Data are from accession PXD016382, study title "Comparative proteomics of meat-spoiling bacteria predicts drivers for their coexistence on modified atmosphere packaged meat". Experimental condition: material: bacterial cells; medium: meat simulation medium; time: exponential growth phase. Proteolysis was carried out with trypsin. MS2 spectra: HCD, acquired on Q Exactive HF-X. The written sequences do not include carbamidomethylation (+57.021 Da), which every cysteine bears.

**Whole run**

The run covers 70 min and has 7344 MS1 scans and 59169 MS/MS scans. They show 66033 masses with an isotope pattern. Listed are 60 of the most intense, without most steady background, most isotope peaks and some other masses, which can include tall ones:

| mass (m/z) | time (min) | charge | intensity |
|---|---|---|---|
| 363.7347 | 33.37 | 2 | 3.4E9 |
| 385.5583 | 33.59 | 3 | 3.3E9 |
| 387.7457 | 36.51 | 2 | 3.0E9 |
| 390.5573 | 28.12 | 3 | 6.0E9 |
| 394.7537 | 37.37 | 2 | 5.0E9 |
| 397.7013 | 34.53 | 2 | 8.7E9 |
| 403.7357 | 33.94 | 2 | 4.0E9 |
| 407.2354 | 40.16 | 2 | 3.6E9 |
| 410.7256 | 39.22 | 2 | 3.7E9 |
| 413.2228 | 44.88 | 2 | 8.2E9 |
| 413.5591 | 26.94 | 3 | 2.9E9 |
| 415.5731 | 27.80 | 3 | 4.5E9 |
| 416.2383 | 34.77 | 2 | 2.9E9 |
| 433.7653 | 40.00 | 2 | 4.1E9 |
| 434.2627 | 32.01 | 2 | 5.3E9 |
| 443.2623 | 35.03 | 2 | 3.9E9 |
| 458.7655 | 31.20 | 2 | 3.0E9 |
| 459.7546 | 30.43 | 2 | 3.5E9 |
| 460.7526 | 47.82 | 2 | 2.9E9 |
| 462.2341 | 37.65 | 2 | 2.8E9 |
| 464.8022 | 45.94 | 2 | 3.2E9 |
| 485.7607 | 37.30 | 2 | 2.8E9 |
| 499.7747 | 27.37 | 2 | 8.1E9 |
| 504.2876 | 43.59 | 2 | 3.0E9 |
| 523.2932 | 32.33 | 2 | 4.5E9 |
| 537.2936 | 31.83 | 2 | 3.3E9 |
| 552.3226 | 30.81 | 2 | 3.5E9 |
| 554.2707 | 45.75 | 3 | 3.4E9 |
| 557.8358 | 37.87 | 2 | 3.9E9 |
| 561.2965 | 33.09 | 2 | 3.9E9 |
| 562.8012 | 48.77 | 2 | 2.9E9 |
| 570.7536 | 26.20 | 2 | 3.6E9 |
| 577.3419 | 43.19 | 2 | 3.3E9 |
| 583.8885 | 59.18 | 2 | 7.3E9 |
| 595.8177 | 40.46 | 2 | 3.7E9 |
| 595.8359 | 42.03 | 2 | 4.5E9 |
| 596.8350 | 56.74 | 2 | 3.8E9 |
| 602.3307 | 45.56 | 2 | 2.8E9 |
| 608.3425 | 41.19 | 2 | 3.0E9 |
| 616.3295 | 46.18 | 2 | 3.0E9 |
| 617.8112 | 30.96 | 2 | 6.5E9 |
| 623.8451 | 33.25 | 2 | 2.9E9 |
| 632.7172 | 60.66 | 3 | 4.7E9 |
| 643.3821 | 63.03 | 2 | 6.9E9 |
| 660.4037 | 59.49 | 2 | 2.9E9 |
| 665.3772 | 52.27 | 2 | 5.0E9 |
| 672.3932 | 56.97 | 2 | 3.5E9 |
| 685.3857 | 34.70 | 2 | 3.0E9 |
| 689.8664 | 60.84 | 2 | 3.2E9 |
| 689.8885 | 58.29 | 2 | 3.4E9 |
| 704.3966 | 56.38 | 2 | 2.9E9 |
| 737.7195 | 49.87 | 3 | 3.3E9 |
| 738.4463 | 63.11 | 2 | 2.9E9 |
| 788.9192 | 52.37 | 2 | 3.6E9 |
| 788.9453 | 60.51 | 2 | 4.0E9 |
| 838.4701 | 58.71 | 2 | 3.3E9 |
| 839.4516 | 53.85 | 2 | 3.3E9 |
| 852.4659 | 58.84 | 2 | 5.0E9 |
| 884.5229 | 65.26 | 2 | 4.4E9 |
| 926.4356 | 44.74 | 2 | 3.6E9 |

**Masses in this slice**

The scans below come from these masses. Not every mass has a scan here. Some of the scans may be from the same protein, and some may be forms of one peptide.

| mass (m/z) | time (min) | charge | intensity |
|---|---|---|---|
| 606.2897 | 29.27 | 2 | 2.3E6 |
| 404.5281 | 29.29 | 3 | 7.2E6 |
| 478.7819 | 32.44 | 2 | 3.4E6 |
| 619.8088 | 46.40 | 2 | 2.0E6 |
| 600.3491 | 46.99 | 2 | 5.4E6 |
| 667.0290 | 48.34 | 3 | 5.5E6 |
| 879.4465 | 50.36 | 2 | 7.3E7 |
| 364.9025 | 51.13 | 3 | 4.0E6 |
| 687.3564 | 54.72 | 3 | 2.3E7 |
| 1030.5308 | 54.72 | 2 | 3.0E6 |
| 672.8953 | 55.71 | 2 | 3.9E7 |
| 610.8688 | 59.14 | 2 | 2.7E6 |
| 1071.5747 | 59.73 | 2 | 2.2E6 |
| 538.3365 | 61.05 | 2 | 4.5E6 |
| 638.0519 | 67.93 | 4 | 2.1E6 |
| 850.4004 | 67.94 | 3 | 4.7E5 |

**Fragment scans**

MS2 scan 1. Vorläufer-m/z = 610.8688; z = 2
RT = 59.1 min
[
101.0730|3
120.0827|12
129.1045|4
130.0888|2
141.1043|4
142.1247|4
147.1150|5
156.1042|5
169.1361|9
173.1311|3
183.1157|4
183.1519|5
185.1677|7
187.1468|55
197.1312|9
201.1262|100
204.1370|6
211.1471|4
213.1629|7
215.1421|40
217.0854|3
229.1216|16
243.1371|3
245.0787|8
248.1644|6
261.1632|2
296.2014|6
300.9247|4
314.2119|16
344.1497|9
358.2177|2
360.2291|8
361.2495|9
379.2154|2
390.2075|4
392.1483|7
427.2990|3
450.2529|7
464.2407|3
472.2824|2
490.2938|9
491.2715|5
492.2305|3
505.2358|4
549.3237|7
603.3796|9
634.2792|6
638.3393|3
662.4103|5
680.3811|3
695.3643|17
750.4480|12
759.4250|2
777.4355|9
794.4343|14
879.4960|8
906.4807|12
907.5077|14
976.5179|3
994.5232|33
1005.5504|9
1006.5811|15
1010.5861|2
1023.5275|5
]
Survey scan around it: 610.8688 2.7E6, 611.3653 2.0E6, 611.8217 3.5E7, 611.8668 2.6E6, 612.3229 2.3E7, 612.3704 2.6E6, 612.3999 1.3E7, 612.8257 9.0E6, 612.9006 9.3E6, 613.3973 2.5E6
Putative peptide: TIVLVGFMGVGK (confidence 99%)
Peak labels:
m/z 120.0827: Imm-F
m/z 129.1045: y1-H2O
m/z 130.0888: y1-NH3
m/z 147.1150: y1
m/z 187.1468: a2
m/z 197.1312: b2-H2O
m/z 204.1370: y2
m/z 215.1421: b2
m/z 296.2014: b3-H2O
m/z 314.2119: b3
m/z 360.2291: y4
m/z 427.2990: b4
m/z 491.2715: y5
m/z 638.3393: y6
m/z 695.3643: y7
m/z 794.4343: y8
m/z 1006.5811: y10
Apparently also in the isolation window: DIDEFLELTK (2+), giving b2 229.1216, y2 248.1644, b3 344.1497, y3 361.2495, y4 490.2938, y5 603.3796, y6 750.4480, y7 879.4960, y8 994.5232

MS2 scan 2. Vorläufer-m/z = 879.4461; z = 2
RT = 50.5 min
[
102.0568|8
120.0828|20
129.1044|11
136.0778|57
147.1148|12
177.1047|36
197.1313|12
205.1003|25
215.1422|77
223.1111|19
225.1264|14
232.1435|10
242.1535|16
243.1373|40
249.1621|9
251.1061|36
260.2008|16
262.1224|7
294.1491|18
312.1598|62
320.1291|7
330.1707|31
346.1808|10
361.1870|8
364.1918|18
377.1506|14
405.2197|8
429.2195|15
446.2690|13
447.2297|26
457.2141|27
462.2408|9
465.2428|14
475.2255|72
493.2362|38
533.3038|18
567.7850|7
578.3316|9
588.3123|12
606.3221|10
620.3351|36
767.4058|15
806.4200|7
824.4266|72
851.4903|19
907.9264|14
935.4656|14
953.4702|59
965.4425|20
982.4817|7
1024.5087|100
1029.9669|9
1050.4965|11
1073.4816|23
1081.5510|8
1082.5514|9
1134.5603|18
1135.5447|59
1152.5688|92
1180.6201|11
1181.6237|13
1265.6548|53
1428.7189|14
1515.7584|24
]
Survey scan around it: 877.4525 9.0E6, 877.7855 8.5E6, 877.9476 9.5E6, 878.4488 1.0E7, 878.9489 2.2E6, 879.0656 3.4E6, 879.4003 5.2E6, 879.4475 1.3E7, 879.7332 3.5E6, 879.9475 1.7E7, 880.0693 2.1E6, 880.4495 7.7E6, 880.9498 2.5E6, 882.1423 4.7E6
Putative peptide: EISYIQAEGFSSGELK (confidence 99%)
Peak labels:
m/z 102.0568: a1
m/z 120.0828: Imm-F
m/z 129.1044: y1-H2O
m/z 136.0778: Imm-Y
m/z 147.1148: y1
m/z 177.1047: internal GF-CO
m/z 205.1003: internal GF
m/z 215.1422: a2
m/z 223.1111: internal SY-CO
m/z 225.1264: b2-H2O
m/z 242.1535: internal IQ
m/z 243.1373: b2
m/z 251.1061: internal SY
m/z 260.2008: y2
m/z 312.1598: b3-H2O
m/z 330.1707: b3
m/z 346.1808: internal ISY-H2O
m/z 364.1918: internal ISY
m/z 405.2197: internal YIQ
m/z 446.2690: y4
m/z 465.2428: a4
m/z 475.2255: b4-H2O
m/z 493.2362: b4
m/z 533.3038: y5
m/z 567.7850: y11-H2O++
m/z 588.3123: b5-H2O
m/z 606.3221: b5
m/z 620.3351: y6
m/z 767.4058: y7
m/z 806.4200: y8-H2O
m/z 824.4266: y8
m/z 935.4656: y9-H2O
m/z 953.4702: y9
m/z 1024.5087: y10
m/z 1134.5603: y11-H2O
m/z 1135.5447: y11-NH3
m/z 1152.5688: y11
m/z 1265.6548: y12
m/z 1428.7189: y13
m/z 1515.7584: y14

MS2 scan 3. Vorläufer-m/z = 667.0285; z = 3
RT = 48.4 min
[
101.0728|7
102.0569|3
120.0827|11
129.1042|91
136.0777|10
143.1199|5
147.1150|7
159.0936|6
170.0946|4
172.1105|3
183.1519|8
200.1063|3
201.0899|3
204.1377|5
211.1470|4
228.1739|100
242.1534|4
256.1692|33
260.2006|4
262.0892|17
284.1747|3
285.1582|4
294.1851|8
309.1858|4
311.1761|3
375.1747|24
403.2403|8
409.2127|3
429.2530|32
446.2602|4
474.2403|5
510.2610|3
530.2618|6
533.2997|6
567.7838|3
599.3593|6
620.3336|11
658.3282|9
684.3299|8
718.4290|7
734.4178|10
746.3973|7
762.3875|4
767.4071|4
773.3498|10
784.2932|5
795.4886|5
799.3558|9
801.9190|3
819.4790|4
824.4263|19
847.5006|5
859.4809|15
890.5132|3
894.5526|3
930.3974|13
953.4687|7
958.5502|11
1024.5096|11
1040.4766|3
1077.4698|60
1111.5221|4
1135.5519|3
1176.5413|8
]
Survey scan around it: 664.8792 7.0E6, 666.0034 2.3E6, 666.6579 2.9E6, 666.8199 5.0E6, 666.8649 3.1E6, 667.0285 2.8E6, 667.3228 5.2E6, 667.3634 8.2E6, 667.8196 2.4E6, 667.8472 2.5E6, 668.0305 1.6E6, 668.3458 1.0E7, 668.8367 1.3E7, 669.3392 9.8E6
Against scan 2, the neutral mass is about 241.19 Da heavier. The peaks in common include that scan's y1, y2, y5, y6, y7, y8, y9 and y10. Moved by the same mass: that scan's b4 to 734.4178 (b6 here), b5 to 847.5006 (b7 here).
Putative peptide: LKEISYIQAEGFSSGELK (confidence 99%)
Peak labels:
m/z 101.0728: Imm-Q
m/z 102.0569: Imm-E
m/z 120.0827: Imm-F
m/z 129.1042: y1-H2O
m/z 136.0777: Imm-Y
m/z 147.1150: y1
m/z 260.2006: y2
m/z 533.2997: y5
m/z 567.7838: y11-H2O++
m/z 620.3336: y6
m/z 734.4178: b6
m/z 767.4071: y7
m/z 824.4263: y8
m/z 847.5006: b7
m/z 953.4687: y9
m/z 1024.5096: y10
m/z 1135.5519: y11-NH3
Apparently also in the isolation window: KGFAEASAYDAIDGAPEER (3+), giving y4 530.2618, y6 658.3282, b8 762.3875, y7 773.3498, b10 1040.4766, b11 1111.5221

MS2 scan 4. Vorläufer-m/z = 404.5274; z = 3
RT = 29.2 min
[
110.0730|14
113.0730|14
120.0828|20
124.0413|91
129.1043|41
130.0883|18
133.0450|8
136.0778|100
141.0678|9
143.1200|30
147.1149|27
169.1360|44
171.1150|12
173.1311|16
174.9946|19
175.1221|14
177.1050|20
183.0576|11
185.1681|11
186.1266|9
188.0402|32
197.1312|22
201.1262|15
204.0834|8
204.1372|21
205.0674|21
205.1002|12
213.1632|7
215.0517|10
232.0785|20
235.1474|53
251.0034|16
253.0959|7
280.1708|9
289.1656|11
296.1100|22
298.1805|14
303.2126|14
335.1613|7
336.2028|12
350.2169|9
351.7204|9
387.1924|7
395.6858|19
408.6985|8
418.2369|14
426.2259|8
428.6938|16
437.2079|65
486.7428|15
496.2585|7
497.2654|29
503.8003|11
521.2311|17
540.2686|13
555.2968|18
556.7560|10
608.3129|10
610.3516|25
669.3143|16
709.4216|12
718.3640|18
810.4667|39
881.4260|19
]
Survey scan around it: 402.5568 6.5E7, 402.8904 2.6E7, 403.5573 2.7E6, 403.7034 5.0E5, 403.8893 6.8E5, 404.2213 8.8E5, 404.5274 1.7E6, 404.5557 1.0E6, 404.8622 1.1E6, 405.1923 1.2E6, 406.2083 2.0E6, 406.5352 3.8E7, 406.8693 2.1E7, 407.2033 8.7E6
Putative peptide: VACYYHDVGK (confidence 99%)
Peak labels:
m/z 110.0730: Imm-H
m/z 129.1043: y1-H2O
m/z 130.0883: y1-NH3
m/z 133.0450: Imm-C(cam)
m/z 136.0778: Imm-Y
m/z 143.1200: a2
m/z 147.1149: y1
m/z 171.1150: b2
m/z 186.1266: y2-H2O
m/z 204.1372: y2
m/z 303.2126: y3
m/z 418.2369: y4
m/z 521.2311: y8++
m/z 555.2968: y5
m/z 556.7560: y9++
m/z 718.3640: y6
m/z 881.4260: y7
Apparently also in the isolation window: GM[Oxidation]PVTVIGHQR (3+), giving y1 175.1221, b2 205.0674, y4 497.2654, y5 610.3516, y6 709.4216, y7 810.4667

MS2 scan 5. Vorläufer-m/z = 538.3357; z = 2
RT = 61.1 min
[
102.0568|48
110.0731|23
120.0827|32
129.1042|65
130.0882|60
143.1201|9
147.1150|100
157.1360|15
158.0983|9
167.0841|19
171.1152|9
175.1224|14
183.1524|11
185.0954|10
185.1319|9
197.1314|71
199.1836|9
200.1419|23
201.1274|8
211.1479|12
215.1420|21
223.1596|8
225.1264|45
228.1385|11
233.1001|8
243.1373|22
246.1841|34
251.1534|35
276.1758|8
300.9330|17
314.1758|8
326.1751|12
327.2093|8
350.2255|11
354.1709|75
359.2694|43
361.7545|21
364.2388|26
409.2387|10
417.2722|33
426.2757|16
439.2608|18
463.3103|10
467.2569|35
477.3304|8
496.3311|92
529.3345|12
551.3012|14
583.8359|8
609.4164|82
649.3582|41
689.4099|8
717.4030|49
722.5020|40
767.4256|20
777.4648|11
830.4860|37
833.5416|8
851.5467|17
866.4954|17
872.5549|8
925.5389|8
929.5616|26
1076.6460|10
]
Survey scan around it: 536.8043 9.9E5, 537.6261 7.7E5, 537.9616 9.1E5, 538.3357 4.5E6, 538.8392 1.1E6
Putative peptide: [Gln->pyro-Glu]-QLELLHLVK (confidence 99%)
Peak labels:
m/z 102.0568: Imm-E
m/z 110.0731: Imm-H
m/z 129.1042: y1-H2O
m/z 130.0882: y1-NH3
m/z 147.1150: y1
m/z 197.1314: a2
m/z 215.1420: internal LE-CO
m/z 223.1596: internal LH-CO
m/z 225.1264: b2
m/z 243.1373: internal LE
m/z 246.1841: y2
m/z 251.1534: internal LH
m/z 326.1751: a3
m/z 350.2255: internal HLV
m/z 354.1709: b3
m/z 359.2694: y3
m/z 361.7545: y6++
m/z 364.2388: internal LLH
m/z 417.2722: y7-H2O++
m/z 426.2757: y7++
m/z 439.2608: a4
m/z 463.3103: internal LHLV
m/z 467.2569: b4
m/z 496.3311: y4
m/z 529.3345: p-H2O++
m/z 609.4164: y5
m/z 689.4099: a6
m/z 717.4030: b6
m/z 722.5020: y6
m/z 830.4860: b7
m/z 833.5416: y7-H2O
m/z 851.5467: y7
m/z 929.5616: b8

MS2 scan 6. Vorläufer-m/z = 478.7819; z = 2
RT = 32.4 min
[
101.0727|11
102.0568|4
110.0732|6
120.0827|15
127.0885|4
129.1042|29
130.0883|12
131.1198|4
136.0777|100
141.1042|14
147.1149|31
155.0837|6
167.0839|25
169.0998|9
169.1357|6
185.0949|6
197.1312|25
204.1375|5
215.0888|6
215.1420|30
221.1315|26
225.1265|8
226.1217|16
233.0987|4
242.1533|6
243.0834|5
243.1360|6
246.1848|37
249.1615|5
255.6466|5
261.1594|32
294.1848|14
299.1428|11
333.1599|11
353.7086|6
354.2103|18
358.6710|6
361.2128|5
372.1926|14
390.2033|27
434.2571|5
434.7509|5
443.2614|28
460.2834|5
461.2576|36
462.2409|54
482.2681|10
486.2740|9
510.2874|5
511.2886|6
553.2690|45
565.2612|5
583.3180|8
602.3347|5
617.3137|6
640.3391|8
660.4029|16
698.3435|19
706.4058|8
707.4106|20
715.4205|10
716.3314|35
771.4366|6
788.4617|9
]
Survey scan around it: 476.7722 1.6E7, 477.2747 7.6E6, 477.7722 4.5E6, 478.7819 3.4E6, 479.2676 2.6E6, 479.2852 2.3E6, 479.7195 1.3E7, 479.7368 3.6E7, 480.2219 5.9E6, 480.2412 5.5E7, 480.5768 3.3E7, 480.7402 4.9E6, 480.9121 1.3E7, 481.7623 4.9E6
Putative peptide: APQTVVDVK (confidence 99%)
Peak labels:
m/z 101.0727: Imm-Q
m/z 129.1042: y1-H2O
m/z 130.0883: y1-NH3
m/z 141.1042: a2
m/z 147.1149: y1
m/z 169.0998: b2
m/z 246.1848: y2
m/z 361.2128: y3
m/z 434.2571: y8-H2O++
m/z 434.7509: y8-NH3++
m/z 443.2614: y8++
m/z 460.2834: y4
m/z 660.4029: y6
m/z 771.4366: y7-NH3
m/z 788.4617: y7
Apparently also in the isolation window: ELYYEGGK (2+), giving y2 204.1375, b2 243.1360, y3 261.1594, y4 390.2033, y5 553.2690, y6 716.3314

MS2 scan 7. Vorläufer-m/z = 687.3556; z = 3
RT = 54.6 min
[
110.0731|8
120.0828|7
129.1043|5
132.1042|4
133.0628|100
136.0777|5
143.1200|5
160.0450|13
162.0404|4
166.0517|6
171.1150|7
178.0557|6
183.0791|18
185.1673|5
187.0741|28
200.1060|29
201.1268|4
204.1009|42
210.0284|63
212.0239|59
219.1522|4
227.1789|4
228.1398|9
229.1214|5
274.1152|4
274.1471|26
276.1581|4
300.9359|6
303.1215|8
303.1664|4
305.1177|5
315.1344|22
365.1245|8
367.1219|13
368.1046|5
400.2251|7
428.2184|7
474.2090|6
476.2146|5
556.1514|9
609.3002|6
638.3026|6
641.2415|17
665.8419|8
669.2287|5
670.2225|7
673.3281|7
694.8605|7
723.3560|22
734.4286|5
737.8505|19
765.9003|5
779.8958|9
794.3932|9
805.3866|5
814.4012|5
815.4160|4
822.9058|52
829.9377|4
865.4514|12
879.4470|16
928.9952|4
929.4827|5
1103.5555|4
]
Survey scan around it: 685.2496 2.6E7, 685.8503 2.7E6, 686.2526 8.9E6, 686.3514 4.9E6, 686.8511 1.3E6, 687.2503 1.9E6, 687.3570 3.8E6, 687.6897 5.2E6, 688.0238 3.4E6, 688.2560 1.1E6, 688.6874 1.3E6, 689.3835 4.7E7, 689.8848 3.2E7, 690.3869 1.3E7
Putative peptide: AQDIVQVHDMAHELGIVAN (confidence 99%)
Peak labels:
m/z 110.0731: Imm-H
m/z 133.0628: y1
m/z 143.1200: internal LG-CO
m/z 171.1150: internal LG
m/z 183.0791: b2-NH3
m/z 187.0741: y2-NH3
m/z 200.1060: b2
m/z 201.1268: internal DI-CO
m/z 204.1009: y2
m/z 229.1214: internal DI
m/z 303.1664: y3
m/z 315.1344: b3
m/z 400.2251: a4
m/z 428.2184: b4
m/z 673.3281: b12++
m/z 737.8505: b13++
m/z 794.3932: b14++
m/z 822.9058: b15++
m/z 879.4470: b16++

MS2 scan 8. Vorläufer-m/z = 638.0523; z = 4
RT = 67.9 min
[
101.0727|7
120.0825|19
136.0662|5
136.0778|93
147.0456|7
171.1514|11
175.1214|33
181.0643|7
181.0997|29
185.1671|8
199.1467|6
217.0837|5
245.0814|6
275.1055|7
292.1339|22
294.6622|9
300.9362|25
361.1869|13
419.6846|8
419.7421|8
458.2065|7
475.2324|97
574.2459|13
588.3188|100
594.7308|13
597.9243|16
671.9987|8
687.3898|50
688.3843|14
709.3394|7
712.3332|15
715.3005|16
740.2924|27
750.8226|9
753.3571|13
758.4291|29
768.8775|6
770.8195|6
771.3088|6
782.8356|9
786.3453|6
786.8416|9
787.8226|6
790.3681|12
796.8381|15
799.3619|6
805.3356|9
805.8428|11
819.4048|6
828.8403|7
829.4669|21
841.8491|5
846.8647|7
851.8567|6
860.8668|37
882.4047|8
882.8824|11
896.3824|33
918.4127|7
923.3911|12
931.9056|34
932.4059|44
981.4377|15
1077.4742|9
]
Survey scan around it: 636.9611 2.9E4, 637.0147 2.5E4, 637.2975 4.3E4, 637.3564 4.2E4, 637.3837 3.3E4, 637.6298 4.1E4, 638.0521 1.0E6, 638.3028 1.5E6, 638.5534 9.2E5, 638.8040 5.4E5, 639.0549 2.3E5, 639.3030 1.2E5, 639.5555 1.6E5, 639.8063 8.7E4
Putative peptide: YQDETGAFTIAEDLQAAVINADR and a calcium ion in place of two protons (+37.947 Da), position not fixed by the fragments (confidence 90%)
Peak labels:
m/z 101.0727: Imm-Q
m/z 120.0825: Imm-F
m/z 136.0778: Imm-Y
m/z 175.1214: y1
m/z 181.0997: y3++
m/z 217.0837: internal DE-CO
m/z 245.0814: internal DE
m/z 275.1055: b2-NH3
m/z 292.1339: b2
m/z 294.6622: y5++
m/z 361.1869: y3
m/z 458.2065: y4-NH3
m/z 475.2324: y4
m/z 588.3188: y5
m/z 687.3898: y6
m/z 712.3332: y13++
m/z 758.4291: y7
m/z 768.8775: y14++
m/z 819.4048: y15++
m/z 829.4669: y8

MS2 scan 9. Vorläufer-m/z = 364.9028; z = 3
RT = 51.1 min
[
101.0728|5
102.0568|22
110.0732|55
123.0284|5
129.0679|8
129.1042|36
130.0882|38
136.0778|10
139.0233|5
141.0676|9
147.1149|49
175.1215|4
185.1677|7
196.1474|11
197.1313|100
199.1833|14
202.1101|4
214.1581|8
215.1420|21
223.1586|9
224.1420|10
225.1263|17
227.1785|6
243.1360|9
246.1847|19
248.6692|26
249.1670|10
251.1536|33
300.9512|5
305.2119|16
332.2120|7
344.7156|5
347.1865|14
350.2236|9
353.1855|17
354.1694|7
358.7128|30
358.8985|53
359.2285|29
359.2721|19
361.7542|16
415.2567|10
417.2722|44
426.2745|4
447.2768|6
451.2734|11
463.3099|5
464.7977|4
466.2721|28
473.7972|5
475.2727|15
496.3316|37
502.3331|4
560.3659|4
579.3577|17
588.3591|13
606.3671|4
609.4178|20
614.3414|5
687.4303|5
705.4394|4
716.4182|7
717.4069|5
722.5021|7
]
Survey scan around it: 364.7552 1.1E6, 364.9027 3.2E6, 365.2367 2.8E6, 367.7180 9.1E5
Relative to scan 5, this peptide measures about 17.03 Da heavier. Shared peaks include scan 5's y1, y2, y3, y4, y5, y6, y6++ and y7++.
Putative peptide: QLELLHLVK (confidence 99%)
Peak labels:
m/z 101.0728: a1
m/z 102.0568: Imm-E
m/z 110.0732: Imm-H
m/z 129.1042: y1-H2O
m/z 130.0882: y1-NH3
m/z 147.1149: y1
m/z 199.1833: internal LL-CO
m/z 214.1581: a2
m/z 215.1420: internal LE-CO
m/z 223.1586: internal LH-CO
m/z 224.1420: b2-H2O
m/z 225.1263: b2-NH3
m/z 227.1785: internal LL
m/z 243.1360: internal LE
m/z 246.1847: y2
m/z 248.6692: y4++
m/z 251.1536: internal LH
m/z 305.2119: y5++
m/z 350.2236: internal HLV
m/z 353.1855: b3-H2O
m/z 354.1694: b3-NH3
m/z 358.7128: b6-H2O++
m/z 358.8985: p-H2O+++
m/z 359.2285: p-NH3+++
m/z 359.2721: y3
m/z 361.7542: y6++
m/z 415.2567: b7-H2O++
m/z 417.2722: y7-H2O++
m/z 426.2745: y7++
m/z 463.3099: internal LHLV
m/z 466.2721: b4-H2O
m/z 473.7972: b8++
m/z 496.3316: y4
m/z 579.3577: b5-H2O
m/z 609.4178: y5
m/z 716.4182: b6-H2O
m/z 717.4069: b6-NH3
m/z 722.5021: y6

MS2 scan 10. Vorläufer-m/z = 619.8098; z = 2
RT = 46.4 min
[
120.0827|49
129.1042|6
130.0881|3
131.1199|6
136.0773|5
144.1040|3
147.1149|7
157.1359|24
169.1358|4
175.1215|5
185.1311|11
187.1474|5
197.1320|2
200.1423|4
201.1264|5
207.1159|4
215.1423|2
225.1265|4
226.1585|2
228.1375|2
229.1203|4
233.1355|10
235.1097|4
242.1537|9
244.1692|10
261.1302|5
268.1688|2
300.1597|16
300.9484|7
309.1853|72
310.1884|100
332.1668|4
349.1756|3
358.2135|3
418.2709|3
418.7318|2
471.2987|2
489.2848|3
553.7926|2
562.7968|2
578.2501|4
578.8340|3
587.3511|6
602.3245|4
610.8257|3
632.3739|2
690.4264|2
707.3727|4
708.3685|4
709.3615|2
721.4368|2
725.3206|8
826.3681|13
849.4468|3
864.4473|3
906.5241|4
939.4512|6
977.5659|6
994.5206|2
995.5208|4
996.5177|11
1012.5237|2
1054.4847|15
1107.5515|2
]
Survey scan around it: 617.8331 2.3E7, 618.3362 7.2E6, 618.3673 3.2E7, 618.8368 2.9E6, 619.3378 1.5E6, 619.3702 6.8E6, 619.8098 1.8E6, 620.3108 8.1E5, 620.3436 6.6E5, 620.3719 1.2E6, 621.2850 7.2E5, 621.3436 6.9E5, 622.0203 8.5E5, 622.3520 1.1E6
Putative peptide: ALDLTFNDSDK (confidence 99%)
Peak labels:
m/z 120.0827: Imm-F
m/z 129.1042: y1-H2O
m/z 130.0881: y1-NH3
m/z 147.1149: y1
m/z 157.1359: a2
m/z 185.1311: b2
m/z 300.1597: b3
m/z 349.1756: y3
m/z 578.2501: y5
m/z 725.3206: y6
m/z 826.3681: y7
m/z 939.4512: y8
m/z 1054.4847: y9

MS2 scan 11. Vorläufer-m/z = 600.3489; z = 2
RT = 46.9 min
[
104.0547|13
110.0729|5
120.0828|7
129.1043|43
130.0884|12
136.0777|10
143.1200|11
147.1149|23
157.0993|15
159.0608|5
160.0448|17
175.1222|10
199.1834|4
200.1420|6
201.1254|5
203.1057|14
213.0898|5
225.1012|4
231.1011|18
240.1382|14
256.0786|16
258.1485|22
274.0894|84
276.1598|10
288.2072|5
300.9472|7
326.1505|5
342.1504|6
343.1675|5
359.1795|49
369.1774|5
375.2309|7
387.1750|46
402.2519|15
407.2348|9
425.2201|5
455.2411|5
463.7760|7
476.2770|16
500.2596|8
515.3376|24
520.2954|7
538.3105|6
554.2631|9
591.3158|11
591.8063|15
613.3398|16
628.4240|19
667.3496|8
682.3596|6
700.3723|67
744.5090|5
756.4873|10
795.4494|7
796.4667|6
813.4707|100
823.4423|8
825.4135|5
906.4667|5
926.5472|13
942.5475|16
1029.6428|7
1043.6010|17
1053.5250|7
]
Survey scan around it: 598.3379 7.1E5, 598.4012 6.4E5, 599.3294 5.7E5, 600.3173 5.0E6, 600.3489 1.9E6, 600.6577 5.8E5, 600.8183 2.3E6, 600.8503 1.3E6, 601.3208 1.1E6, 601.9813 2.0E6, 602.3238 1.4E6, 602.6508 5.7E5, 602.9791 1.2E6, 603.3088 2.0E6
Putative peptide: GVTEGQLLNIR (confidence 99%)
Peak labels:
m/z 129.1043: a2
m/z 157.0993: b2
m/z 175.1222: y1
m/z 240.1382: b3-H2O
m/z 258.1485: b3
m/z 288.2072: y2
m/z 402.2519: y3
m/z 515.3376: y4
m/z 554.2631: b6-H2O
m/z 628.4240: y5
m/z 667.3496: b7-H2O
m/z 756.4873: y6
m/z 942.5475: y8
m/z 1043.6010: y9

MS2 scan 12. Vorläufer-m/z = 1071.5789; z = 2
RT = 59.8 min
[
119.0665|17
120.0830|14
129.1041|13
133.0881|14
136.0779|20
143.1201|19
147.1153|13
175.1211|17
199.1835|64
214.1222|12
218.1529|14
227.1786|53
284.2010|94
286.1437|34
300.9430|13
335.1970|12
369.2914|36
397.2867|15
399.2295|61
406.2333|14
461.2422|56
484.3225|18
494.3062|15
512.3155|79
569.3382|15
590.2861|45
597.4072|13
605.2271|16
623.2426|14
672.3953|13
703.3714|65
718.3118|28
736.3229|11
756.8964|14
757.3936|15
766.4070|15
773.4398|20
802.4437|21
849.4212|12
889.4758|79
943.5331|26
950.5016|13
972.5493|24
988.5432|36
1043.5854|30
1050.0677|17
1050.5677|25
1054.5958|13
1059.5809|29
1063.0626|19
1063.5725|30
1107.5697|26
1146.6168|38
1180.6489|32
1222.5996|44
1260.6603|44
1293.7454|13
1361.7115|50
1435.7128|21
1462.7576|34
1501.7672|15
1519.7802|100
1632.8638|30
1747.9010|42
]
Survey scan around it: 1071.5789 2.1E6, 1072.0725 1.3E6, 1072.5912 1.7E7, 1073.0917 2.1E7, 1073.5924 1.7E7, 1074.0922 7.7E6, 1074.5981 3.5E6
Putative peptide: [Carbamyl]-EADYTLLLHAGPEIAVASTK (confidence 35%); else anything else (confidence 65%)
Peak labels:
m/z 129.1041: y1-H2O
m/z 136.0779: Imm-Y
m/z 147.1153: y1
m/z 335.1970: y3
m/z 406.2333: y4
m/z 605.2271: b5-H2O
m/z 623.2426: b5
m/z 672.3953: y7-NH3
m/z 718.3118: b6-H2O
m/z 736.3229: b6
m/z 849.4212: b7
m/z 972.5493: y10
m/z 1043.5854: y11
m/z 1063.0626: p-NH3++
m/z 1063.5725: p-NH3++ 13C
m/z 1180.6489: y12
m/z 1293.7454: y13
m/z 1435.7128: b13-H2O

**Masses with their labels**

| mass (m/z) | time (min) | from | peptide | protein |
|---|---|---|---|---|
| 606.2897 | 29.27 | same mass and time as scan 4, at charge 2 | VACYYHDVGK | Hydrolase (A0A291KI02) |
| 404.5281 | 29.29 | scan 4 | VACYYHDVGK | Hydrolase (A0A291KI02) |
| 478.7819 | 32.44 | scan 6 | APQTVVDVK | Hydrolase (A0A291KI02) |
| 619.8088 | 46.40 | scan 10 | ALDLTFNDSDK | aroK |
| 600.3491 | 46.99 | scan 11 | GVTEGQLLNIR | Hydrolase (A0A291KI02) |
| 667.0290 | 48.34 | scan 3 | LKEISYIQAEGFSSGELK | glmS |
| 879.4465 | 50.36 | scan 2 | EISYIQAEGFSSGELK | glmS |
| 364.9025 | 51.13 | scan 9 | QLELLHLVK | Hydrolase (A0A291KI02) |
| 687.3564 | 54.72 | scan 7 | AQDIVQVHDMAHELGIVAN | glmS |
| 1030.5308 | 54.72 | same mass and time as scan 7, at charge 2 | AQDIVQVHDMAHELGIVAN | glmS |
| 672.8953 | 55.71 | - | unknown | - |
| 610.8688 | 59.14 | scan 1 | TIVLVGFMGVGK | aroK |
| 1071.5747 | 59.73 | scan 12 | [Carbamyl]-EADYTLLLHAGPEIAVASTK (only a guess) | glmS, if the peptide is right |
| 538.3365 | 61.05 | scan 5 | [Gln->pyro-Glu]-QLELLHLVK | Hydrolase (A0A291KI02) |
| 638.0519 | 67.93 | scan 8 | YQDETGAFTIAEDLQAAVINADR and a calcium ion in place of two protons (+37.947 Da), position not fixed by the fragments | glmS |
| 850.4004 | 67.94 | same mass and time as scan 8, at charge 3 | YQDETGAFTIAEDLQAAVINADR and a calcium ion in place of two protons (+37.947 Da), position not fixed by the fragments | glmS |

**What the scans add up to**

- Scans 1 and 10: 2 peptides of Shikimate kinase (aroK, A0A1D2KQ33). These scans cover residues 7-18 and 28-38 of its 169 residues.
- Scans 2, 3, 7 and 8: 4 peptides of Glutamine--fructose-6-phosphate aminotransferase [isomerizing] (glmS, A0A1D2L2N9). These scans cover residues 271-293, 420-438 and 483-500 of its 601 residues. Scan 12 may belong here too.
- Scans 4, 5, 6, 9 and 11: 4 peptides of Hydrolase (CNY62_09670, A0A291KI02). These scans cover residues 56-64, 185-195, 270-278 and 535-544 of its 712 residues.